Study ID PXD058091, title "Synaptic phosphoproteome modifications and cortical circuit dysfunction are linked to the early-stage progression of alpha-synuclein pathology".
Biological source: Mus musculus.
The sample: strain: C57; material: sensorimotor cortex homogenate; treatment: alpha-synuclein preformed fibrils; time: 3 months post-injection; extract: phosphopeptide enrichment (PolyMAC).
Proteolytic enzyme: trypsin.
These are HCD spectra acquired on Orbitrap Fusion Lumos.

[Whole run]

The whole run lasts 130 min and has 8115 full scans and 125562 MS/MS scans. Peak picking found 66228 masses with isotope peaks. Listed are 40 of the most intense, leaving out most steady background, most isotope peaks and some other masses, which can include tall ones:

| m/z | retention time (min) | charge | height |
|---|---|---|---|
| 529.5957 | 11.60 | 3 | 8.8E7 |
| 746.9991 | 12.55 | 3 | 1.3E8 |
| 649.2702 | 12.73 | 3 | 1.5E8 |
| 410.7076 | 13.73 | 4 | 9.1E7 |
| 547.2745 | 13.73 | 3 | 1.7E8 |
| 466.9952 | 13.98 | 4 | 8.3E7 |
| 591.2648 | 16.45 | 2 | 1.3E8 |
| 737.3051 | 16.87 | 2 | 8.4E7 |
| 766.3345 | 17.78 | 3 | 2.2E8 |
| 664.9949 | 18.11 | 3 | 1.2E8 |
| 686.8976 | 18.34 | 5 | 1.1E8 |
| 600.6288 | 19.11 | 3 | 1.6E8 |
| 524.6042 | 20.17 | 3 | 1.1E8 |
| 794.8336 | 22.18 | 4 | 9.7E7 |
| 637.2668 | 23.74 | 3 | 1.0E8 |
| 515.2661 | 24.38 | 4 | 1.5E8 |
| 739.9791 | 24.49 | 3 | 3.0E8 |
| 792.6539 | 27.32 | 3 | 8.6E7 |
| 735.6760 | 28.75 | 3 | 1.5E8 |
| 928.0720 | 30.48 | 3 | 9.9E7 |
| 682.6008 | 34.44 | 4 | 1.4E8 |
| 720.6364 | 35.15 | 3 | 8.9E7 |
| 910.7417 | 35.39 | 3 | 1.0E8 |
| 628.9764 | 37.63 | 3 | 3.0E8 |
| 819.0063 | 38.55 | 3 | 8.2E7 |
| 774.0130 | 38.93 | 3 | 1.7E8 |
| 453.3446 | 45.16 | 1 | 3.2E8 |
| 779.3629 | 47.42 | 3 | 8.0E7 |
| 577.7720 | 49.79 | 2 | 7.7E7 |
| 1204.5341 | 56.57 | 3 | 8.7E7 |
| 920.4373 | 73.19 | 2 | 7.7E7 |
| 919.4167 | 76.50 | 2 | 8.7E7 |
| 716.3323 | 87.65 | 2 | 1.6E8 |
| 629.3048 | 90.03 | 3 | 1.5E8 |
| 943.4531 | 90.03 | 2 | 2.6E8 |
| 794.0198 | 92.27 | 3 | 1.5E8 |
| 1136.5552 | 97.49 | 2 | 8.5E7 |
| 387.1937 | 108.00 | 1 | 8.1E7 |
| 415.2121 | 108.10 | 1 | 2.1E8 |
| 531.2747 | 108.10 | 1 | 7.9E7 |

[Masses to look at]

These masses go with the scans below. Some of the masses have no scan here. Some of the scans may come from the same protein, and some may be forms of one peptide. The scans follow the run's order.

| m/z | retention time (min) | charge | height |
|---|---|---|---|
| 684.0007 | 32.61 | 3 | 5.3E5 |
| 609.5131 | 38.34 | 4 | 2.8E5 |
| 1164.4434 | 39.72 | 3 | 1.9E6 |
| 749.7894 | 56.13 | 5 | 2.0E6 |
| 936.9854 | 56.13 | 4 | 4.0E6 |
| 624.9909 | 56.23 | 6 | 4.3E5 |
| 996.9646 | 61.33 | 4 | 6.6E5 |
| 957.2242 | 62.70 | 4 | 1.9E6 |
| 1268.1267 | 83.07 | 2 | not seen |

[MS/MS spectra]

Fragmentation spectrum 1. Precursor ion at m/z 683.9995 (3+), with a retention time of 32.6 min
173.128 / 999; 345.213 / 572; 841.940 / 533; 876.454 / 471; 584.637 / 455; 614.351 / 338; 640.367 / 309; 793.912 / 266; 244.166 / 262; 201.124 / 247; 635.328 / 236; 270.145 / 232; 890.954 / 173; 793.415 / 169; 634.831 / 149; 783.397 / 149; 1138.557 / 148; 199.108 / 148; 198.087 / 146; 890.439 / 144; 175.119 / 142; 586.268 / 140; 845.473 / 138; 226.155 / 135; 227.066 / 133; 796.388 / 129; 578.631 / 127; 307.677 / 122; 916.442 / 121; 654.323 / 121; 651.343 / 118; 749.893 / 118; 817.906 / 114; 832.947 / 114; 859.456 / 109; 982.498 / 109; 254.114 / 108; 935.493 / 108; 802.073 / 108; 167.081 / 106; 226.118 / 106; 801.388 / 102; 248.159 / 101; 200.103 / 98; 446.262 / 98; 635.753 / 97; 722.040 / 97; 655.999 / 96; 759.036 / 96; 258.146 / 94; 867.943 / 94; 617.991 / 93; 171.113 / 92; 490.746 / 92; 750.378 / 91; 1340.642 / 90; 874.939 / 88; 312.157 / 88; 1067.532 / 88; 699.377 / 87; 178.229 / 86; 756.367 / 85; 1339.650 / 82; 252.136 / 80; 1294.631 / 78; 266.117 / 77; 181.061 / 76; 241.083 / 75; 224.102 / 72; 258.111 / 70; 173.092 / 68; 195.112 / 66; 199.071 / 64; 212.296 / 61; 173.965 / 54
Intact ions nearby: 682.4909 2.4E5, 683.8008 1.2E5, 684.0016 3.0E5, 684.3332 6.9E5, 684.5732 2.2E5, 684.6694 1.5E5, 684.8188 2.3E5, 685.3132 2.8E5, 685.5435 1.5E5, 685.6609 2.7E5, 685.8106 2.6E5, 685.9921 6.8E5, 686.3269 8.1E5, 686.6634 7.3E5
Suggested sequence: TVS[+79.9663]PSTIRDGPSSAPATPTK
Probability: 99%
Peaks accounted for: 173.128: a2, 345.213: y3, 841.940: y17(2+), 876.454: y18-H3PO4(2+), 614.351: y6, 793.912: y16(2+) 13C, 201.124: b2, 270.145: b3-H3PO4, 793.415: y16(2+), 307.677: y6(2+), 916.442: y18-H2O(2+), 651.343: precursor-H3PO4(3+), 749.893: y15(2+), 832.947: y17-H2O(2+), 859.456: y9, 248.159: y2, 446.262: y4, 699.377: y14(2+)

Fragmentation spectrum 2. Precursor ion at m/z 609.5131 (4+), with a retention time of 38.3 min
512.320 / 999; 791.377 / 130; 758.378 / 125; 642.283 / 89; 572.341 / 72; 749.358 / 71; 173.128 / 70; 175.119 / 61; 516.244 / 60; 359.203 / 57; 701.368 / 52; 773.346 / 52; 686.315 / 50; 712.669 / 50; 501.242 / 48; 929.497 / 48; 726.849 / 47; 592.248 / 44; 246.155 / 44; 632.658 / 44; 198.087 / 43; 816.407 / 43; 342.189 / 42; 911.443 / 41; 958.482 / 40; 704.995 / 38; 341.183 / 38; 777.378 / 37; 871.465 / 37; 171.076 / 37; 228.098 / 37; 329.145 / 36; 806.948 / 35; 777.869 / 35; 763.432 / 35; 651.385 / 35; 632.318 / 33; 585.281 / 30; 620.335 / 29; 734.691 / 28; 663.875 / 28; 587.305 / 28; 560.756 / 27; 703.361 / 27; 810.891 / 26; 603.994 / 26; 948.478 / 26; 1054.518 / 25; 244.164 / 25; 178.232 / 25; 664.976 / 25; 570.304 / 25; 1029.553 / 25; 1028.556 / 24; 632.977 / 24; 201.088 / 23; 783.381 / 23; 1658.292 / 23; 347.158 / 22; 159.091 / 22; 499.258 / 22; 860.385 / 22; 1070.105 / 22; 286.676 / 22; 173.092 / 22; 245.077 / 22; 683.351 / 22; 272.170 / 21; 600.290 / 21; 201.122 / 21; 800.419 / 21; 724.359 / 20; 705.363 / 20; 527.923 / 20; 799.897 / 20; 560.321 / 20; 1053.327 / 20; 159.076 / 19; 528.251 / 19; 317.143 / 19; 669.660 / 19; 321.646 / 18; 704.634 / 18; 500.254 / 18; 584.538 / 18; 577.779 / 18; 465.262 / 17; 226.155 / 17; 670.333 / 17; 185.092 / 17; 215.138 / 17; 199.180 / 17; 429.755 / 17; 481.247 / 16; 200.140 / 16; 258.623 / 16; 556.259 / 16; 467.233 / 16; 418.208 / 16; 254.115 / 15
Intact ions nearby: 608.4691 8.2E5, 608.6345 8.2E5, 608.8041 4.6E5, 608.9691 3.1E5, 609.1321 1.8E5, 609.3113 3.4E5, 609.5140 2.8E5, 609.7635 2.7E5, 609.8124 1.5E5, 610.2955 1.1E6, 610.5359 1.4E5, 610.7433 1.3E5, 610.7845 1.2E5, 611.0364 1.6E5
Suggested sequence: GSAEGS[+79.9663]S[+79.9663]DEEGKLVIDEPAKEK
Probability: 25%
Could also be: GS[+79.9663]AEGS[+79.9663]SDEEGKLVIDEPAKEK (prob. 20%); GS[+79.9663]AEGSS[+79.9663]DEEGKLVIDEPAKEK (prob. 15%); anything else (prob. 40%)
Same sequence; the site is what is uncertain.
Peaks accounted for (best match): 572.341: y5, 929.497: y8, 198.087: b3-H2O, 816.407: y7, 342.189: y6-H2O(2+), 663.875: y12(2+), 1029.553: y9 13C, 1028.556: y9, 286.676: y5(2+)

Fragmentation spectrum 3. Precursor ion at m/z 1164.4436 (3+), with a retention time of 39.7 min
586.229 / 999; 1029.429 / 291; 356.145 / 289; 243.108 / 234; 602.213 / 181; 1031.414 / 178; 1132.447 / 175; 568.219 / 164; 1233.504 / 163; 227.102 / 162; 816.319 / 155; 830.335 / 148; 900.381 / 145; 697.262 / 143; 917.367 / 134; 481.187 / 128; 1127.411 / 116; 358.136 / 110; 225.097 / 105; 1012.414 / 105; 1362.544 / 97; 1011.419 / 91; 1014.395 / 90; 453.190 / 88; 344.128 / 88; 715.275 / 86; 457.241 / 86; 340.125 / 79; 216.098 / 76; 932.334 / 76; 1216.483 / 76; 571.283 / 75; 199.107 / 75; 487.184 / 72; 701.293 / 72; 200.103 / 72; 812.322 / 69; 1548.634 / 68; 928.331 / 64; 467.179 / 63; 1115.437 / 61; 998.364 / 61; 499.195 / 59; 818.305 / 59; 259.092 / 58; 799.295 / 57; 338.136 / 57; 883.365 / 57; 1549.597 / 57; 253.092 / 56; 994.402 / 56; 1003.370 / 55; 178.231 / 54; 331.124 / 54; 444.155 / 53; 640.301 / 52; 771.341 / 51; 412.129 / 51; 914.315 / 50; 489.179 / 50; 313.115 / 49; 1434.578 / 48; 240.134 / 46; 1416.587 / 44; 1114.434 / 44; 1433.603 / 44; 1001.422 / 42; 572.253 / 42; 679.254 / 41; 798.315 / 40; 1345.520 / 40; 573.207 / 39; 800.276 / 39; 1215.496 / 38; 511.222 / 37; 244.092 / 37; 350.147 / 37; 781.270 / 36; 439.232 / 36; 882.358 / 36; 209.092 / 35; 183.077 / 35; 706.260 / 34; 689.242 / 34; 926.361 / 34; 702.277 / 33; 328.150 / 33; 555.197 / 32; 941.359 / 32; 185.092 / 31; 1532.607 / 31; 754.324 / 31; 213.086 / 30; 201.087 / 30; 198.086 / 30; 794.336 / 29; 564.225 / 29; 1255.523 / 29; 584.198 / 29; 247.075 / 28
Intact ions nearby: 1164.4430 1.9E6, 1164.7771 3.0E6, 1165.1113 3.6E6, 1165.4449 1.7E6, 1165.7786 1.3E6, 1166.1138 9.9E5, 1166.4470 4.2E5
Suggested sequence: AQKENS[+79.9663]MEEPEEMDSQDAETTNTTEPMDHS
Probability: 99%
Peaks accounted for: 586.229: y5, 1029.429: b9-H3PO4, 356.145: int(EEP), 243.108: y2, 602.213: int(PEEMD), 1031.414: y9, 1132.447: y10, 568.219: y5-H2O, 1233.504: y11, 227.102: int(EP), 816.319: y7, 830.335: y15-NH3(2+), 900.381: b8-H3PO4, 697.262: y6-H2O, 917.367: y8, 481.187: int(PMDH), 1127.411: b9, 358.136: y3, 225.097: y2-H2O, 1362.544: y12, 1014.395: y9-NH3, 344.128: int(PMD), 715.275: y6, 457.241: b4, 340.125: y3-H2O, 216.098: int(SQ), 1216.483: y11-NH3, 571.283: b5, 199.107: int(EP-CO), 487.184: int(MEEP), 200.103: b2, 1548.634: y14, 1115.437: y10-NH3, 998.364: b8, 259.092: int(EE), 338.136: int(EEP-H2O), 253.092: int(DH), 331.124: int(DSQ), 640.301: b6-H3PO4, 771.341: b7-H3PO4, 489.179: y4, 313.115: int(DSQ-H2O), 1114.434: y10-H2O, 1433.603: y13, 798.315: y7-H2O, 1345.520: y12-NH3, 1215.496: y11-H2O, 244.092: int(EN), 439.232: b4-H2O, 882.358: y16(2+), 209.092: int(EP-H2O), 183.077: b2-NH3, 689.242: int(PEEMDS), 328.150: int(TEP), 555.197: b9-H2O(2+), 201.087: int(AE), 198.086: int(SQ-H2O), 1255.523: b11-H3PO4, 247.075: int(MD)

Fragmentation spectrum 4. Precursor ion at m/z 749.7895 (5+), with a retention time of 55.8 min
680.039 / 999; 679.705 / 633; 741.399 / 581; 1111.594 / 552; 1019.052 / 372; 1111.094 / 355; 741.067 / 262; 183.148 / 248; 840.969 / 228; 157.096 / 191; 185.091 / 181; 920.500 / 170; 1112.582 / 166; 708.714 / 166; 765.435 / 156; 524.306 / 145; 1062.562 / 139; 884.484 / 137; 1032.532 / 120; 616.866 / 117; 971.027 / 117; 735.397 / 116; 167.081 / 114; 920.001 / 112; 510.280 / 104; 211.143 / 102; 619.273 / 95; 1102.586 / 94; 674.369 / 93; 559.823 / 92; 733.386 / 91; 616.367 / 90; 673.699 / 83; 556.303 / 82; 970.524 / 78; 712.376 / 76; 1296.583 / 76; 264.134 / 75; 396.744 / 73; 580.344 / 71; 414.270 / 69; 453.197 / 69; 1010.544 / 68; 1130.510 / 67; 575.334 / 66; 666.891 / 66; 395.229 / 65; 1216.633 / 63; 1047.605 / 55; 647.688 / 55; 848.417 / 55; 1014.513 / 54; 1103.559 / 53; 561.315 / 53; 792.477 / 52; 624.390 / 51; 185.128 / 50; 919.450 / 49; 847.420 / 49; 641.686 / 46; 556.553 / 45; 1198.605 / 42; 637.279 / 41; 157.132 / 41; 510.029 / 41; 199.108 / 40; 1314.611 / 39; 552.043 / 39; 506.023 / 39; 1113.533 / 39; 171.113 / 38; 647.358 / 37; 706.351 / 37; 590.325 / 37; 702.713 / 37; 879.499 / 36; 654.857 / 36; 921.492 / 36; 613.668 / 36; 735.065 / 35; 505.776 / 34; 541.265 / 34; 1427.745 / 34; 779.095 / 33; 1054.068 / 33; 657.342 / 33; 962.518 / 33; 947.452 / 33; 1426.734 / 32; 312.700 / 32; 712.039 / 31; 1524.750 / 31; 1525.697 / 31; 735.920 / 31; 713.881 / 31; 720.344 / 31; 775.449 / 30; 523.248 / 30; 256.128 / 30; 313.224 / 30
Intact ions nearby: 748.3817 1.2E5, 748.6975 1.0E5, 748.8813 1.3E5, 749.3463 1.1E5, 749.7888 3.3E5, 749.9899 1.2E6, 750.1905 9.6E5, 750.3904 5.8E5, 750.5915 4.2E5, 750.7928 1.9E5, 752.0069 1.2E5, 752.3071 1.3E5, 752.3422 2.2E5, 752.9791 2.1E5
Suggested sequence: IAKTPS[+79.9663]PPEEPSPLPSPTASPNHTLAPASPAPVRPR
Probability: 95%
Peaks accounted for: 680.039: y20(3+) 13C, 679.705: y20(3+), 741.399: y22(3+) 13C, 1111.594: y22(2+) 13C, 1019.052: y20(2+), 1111.094: y22(2+), 741.067: y22(3+), 183.148: int(PL-CO), 840.969: y16(2+), 157.096: int(PS-CO), 185.091: int(PS), 920.500: y18(2+) 13C, 708.714: y21(3+), 524.306: y10(2+), 1062.562: y21(2+), 884.484: y17(2+), 1032.532: b10-H3PO4, 616.866: y12(2+) 13C, 971.027: y19(2+) 13C, 167.081: int(PS-H2O), 920.001: y18(2+), 211.143: int(PL), 1102.586: y22-NH3(2+), 559.823: y11(2+), 616.367: y12(2+), 970.524: y19(2+), 1296.583: b12-H2O, 396.744: y7(2+), 580.344: b6-H3PO4, 414.270: b4, 453.197: int(PPEE), 1010.544: y20-NH3(2+), 1130.510: b10, 666.891: y13(2+), 395.229: int(PSPL), 1216.633: b12-H3PO4, 1047.605: y10, 647.688: y19(3+) 13C, 792.477: y7, 624.390: y5, 185.128: b2, 637.279: int(PPEEPS), 157.132: a2, 199.108: int(TP), 1314.611: b12, 171.113: int(TP-CO), 647.358: y19(3+), 613.668: y18(3+), 541.265: int(PSPTAS), 657.342: b13-H3PO4(2+), 312.700: y5(2+), 713.881: b14-H3PO4(2+), 775.449: y7-NH3, 256.128: int(ASP), 313.224: b3

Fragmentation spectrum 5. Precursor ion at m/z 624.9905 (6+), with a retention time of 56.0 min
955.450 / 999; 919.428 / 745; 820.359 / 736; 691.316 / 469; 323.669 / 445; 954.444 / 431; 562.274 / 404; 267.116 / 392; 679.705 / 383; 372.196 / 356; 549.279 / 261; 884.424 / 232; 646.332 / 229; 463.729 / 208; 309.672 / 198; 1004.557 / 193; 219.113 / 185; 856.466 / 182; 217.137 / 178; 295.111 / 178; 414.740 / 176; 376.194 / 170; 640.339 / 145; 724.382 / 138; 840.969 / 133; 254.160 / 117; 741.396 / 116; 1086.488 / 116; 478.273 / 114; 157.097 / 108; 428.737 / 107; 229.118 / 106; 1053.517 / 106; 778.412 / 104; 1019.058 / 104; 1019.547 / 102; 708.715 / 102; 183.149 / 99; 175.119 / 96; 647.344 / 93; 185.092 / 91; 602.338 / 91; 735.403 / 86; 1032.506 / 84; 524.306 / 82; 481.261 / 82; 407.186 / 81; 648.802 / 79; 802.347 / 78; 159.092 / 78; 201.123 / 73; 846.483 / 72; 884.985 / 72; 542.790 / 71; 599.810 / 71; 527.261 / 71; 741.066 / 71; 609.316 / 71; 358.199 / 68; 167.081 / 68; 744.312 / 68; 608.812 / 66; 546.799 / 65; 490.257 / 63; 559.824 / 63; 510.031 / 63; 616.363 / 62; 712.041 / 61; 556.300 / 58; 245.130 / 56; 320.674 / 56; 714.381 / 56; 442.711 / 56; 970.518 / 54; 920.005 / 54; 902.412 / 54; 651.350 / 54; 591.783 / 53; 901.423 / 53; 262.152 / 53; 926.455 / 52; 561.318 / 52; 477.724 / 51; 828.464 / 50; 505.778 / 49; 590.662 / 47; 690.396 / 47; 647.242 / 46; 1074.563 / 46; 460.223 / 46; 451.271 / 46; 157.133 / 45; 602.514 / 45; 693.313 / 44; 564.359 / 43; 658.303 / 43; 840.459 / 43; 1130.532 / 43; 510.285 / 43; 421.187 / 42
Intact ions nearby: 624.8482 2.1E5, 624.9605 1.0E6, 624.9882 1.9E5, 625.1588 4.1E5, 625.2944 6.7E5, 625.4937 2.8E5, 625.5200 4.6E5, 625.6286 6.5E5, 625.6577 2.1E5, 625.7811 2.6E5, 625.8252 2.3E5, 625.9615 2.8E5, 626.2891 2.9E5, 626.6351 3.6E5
The same neutral mass as scan 4, at another charge and at about the same time. Shared peaks include scan 4's y16(2+), y18(2+), y19(2+), y19(3+), y20(2+), y20(3+), y21(3+) and y22(3+).
Suggested sequence: IAKTPS[+79.9663]PPEEPSPLPSPTASPNHTLAPASPAPVRPR
Probability: 55%
Could also be: IAKT[+79.9663]PSPPEEPSPLPSPTASPNHTLAPASPAPVRPR (prob. 30%); anything else (prob. 15%)
Same sequence; the site is what is uncertain.
Peaks accounted for (best match): 679.705: y20(3+), 840.969: y16(2+), 254.160: y2-H2O, 741.396: y22(3+) 13C, 1019.058: y20(2+), 708.715: y21(3+), 175.119: y1, 647.344: y19(3+), 524.306: y10(2+), 648.802: b12-H2O(2+), 741.066: y22(3+), 609.316: b12-H3PO4(2+) 13C, 608.812: b12-H3PO4(2+), 559.824: y11(2+), 616.363: y12(2+), 970.518: y19(2+), 920.005: y18(2+), 157.133: a2

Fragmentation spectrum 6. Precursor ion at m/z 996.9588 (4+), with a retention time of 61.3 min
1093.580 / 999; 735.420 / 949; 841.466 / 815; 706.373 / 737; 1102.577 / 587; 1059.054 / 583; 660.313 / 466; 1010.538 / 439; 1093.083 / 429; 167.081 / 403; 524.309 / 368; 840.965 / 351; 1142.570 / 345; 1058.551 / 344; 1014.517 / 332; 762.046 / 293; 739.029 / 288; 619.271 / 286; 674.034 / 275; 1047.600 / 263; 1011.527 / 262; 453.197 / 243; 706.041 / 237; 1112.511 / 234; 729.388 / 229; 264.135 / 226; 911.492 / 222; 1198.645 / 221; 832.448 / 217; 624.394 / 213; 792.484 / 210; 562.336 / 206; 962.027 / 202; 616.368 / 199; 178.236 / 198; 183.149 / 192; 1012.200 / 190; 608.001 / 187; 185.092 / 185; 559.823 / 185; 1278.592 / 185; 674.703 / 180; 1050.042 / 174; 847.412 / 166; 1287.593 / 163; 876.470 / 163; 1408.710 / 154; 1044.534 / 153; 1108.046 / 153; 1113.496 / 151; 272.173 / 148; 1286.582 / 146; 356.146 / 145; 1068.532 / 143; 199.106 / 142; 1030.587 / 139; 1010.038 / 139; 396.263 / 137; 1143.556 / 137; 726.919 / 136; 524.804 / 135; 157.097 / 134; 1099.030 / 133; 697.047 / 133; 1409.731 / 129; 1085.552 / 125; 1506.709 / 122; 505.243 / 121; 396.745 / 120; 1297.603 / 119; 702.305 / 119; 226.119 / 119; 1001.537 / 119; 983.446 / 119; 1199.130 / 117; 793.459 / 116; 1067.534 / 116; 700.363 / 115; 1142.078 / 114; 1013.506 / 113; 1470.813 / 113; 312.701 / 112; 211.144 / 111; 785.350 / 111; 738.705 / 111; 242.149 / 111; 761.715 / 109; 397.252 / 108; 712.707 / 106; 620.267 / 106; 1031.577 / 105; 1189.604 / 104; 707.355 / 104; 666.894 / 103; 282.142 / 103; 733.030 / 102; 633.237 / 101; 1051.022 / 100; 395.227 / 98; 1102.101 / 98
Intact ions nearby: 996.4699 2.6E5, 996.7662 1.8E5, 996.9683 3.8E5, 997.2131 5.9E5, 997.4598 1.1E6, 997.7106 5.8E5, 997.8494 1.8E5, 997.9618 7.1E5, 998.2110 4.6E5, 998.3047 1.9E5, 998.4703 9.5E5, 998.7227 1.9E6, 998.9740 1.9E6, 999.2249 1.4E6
Against scan 4, this peptide measures about 239.89 Da heavier. Shared peaks include scan 4's y7, y7(2+), y10, y10(2+), y11(2+), y12(2+), y13(2+) and y16(2+).
Suggested sequence: IAKT[+79.9663]PS[+79.9663]PPEEPSPLPS[+79.9663]PTAS[+79.9663]PNHTLAPASPAPVRPR
Probability: 55%
Could also be: IAKT[+79.9663]PS[+79.9663]PPEEPS[+79.9663]PLPSPTAS[+79.9663]PNHTLAPASPAPVRPR (prob. 15%); IAKT[+79.9663]PS[+79.9663]PPEEPSPLPS[+79.9663]PT[+79.9663]ASPNHTLAPASPAPVRPR (prob. 5%); anything else (prob. 25%)
Same sequence; the site is what is uncertain.
Peaks accounted for (best match): 735.420: y14(2+), 706.373: y20(3+), 1059.054: y20(2+), 660.313: b6-H3PO4, 524.309: y10(2+), 840.965: y16(2+), 1047.600: y10, 453.197: int(PPEE), 1112.511: b10-H3PO4, 832.448: y16-NH3(2+), 624.394: y5, 792.484: y7, 616.368: y12(2+), 559.823: y11(2+), 1050.042: y20-H2O(2+), 272.173: y2, 356.146: int(PEE), 1030.587: y10-NH3, 1010.038: y20-H3PO4(2+), 396.263: b4-H3PO4, 726.919: y14-NH3(2+), 1506.709: b14-H3PO4, 396.745: y7(2+), 983.446: b9-H3PO4, 1142.078: y22-H3PO4(2+), 312.701: y5(2+), 666.894: y13(2+), 395.227: int(PSPL)

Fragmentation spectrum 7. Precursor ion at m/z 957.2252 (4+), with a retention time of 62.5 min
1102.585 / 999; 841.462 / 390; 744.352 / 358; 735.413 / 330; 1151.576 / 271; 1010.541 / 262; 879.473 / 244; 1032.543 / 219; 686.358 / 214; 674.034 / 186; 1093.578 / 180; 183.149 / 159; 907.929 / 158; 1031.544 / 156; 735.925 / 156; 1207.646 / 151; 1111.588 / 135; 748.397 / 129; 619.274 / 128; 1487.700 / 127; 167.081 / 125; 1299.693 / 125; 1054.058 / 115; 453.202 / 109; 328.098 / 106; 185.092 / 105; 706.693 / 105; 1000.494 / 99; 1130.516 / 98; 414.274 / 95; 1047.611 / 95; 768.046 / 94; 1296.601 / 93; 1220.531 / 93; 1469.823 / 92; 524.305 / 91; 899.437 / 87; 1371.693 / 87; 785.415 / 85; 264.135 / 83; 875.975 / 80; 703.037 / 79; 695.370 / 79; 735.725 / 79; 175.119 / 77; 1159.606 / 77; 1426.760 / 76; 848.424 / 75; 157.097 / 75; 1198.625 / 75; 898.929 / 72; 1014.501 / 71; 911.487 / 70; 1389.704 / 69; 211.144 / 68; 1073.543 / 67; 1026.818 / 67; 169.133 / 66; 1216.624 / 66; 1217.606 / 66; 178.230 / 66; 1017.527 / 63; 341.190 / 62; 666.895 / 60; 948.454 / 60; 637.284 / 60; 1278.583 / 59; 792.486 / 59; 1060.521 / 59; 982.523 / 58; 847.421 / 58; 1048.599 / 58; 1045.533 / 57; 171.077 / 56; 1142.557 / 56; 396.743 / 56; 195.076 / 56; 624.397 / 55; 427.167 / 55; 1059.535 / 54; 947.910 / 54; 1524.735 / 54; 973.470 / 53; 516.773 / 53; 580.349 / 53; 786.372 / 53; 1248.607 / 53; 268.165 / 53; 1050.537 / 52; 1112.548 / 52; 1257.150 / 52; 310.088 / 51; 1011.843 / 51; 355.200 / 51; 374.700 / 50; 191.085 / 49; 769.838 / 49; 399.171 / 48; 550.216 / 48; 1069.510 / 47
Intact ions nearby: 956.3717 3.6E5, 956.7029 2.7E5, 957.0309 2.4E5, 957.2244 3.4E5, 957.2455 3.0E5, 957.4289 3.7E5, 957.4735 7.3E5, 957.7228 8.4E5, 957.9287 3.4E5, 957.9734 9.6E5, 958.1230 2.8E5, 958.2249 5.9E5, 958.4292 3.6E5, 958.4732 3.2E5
Suggested sequence: IAKTPS[+79.9663]PPEEPSPLPS[+79.9663]PTASPNHTLAPASPAPVRPR selected as M+1
Probability: 30%
Could also be: IAKTPSPPEEPSPLPS[+79.9663]PT[+79.9663]ASPN[+0.9840]HTLAPASPAPVRPR (prob. 25%); IAKTPS[+79.9663]PPEEPSPLPSPTAS[+79.9663]PNHTLAPASPAPVRPR selected as M+1 (prob. 25%); anything else (prob. 20%)
Peaks accounted for (best match): 735.413: y14(2+), 1010.541: y20-NH3(2+), 1032.543: b10-H3PO4, 453.202: int(PPEE), 1130.516: b10, 414.274: b4, 1047.611: y10, 1296.601: b12-H2O, 1469.823: y14, 524.305: y10(2+), 875.975: y17-NH3(2+), 175.119: y1, 1426.760: b14-H3PO4, 1198.625: y23-H2O(2+), 911.487: y18-NH3(2+), 1216.624: b12-H3PO4, 1217.606: b35(3+), 1017.527: y29(3+), 666.895: y13(2+), 637.284: int(PPEEPS), 792.486: y7, 1142.557: y22-NH3(2+), 396.743: y7(2+), 624.397: y5, 1524.735: b14, 516.773: b10-H3PO4(2+), 580.349: b6-H3PO4, 1248.607: b24-H3PO4(2+), 268.165: int(APV)

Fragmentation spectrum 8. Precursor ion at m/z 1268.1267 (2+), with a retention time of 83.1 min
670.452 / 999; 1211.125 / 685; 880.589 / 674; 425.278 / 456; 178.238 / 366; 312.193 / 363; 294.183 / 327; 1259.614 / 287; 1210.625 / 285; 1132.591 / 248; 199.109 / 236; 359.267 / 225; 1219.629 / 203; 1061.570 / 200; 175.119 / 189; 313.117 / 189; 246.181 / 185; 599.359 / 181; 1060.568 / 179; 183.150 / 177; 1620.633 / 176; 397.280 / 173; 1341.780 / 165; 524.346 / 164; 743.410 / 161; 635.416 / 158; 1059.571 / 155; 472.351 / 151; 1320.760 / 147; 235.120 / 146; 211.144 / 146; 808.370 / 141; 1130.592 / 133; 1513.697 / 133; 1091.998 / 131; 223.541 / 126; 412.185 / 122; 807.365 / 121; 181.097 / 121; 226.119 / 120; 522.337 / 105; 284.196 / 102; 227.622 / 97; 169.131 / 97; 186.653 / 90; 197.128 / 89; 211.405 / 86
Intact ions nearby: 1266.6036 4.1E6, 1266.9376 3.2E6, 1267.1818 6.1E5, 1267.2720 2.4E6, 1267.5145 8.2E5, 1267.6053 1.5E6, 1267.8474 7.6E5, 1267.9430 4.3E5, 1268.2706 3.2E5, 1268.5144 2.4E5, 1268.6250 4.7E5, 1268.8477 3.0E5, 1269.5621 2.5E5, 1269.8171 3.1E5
Suggested sequence: QSNVEDS[+79.9663]PEKTC[+57.0215]SIPIPTIIVK
Probability: 65%
Could also be: QSNVEDSPEKTC[+57.0215]S[+79.9663]IPIPTIIVK (prob. 15%); QSNVEDSPEKT[+79.9663]C[+57.0215]SIPIPTIIVK (prob. 5%); anything else (prob. 15%)
Same sequence; the site is what is uncertain.
Peaks accounted for (best match): 670.452: y6, 880.589: y8, 425.278: int(IPTI), 312.193: int(IPT), 294.183: int(IPT-H2O), 1259.614: precursor-NH3(2+), 359.267: y3, 313.117: b3-NH3, 246.181: y2, 1341.780: y12, 524.346: int(PTIIV), 635.416: int(PIPTII), 472.351: y4, 412.185: b4-NH3

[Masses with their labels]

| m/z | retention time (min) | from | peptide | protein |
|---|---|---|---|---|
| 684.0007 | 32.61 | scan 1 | TVS[+79.9663]PSTIRDGPSSAPATPTK | Vcpip1 |
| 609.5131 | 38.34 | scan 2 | GSAEGS[+79.9663]S[+79.9663]DEEGKLVIDEPAKEK (only a guess) | Hdgf, if the peptide is right |
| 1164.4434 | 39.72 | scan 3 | AQKENS[+79.9663]MEEPEEMDSQDAETTNTTEPMDHS | Vcpip1 |
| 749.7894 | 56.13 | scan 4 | IAKTPS[+79.9663]PPEEPSPLPSPTASPNHTLAPASPAPVRPR | Amph |
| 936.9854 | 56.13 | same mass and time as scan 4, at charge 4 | IAKTPS[+79.9663]PPEEPSPLPSPTASPNHTLAPASPAPVRPR | Amph |
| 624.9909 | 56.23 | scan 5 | IAKTPS[+79.9663]PPEEPSPLPSPTASPNHTLAPASPAPVRPR (site uncertain) | Amph |
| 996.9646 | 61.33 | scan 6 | IAKT[+79.9663]PS[+79.9663]PPEEPSPLPS[+79.9663]PTAS[+79.9663]PNHTLAPASPAPVRPR (uncertain) | Amph, if the peptide is right |
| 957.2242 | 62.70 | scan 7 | IAKTPS[+79.9663]PPEEPSPLPS[+79.9663]PTASPNHTLAPASPAPVRPR selected as M+1 (only a guess) | Amph, if the peptide is right |
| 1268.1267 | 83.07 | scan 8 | QSNVEDS[+79.9663]PEKTC[+57.0215]SIPIPTIIVK (site uncertain) | Shank2 |

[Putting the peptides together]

- Scans 1 and 3: 2 peptides of Deubiquitinating protein VCPIP1 (Vcpip1, Q8CDG3). These scans cover residues 744-763 and 1191-1220 of its 1220 residues.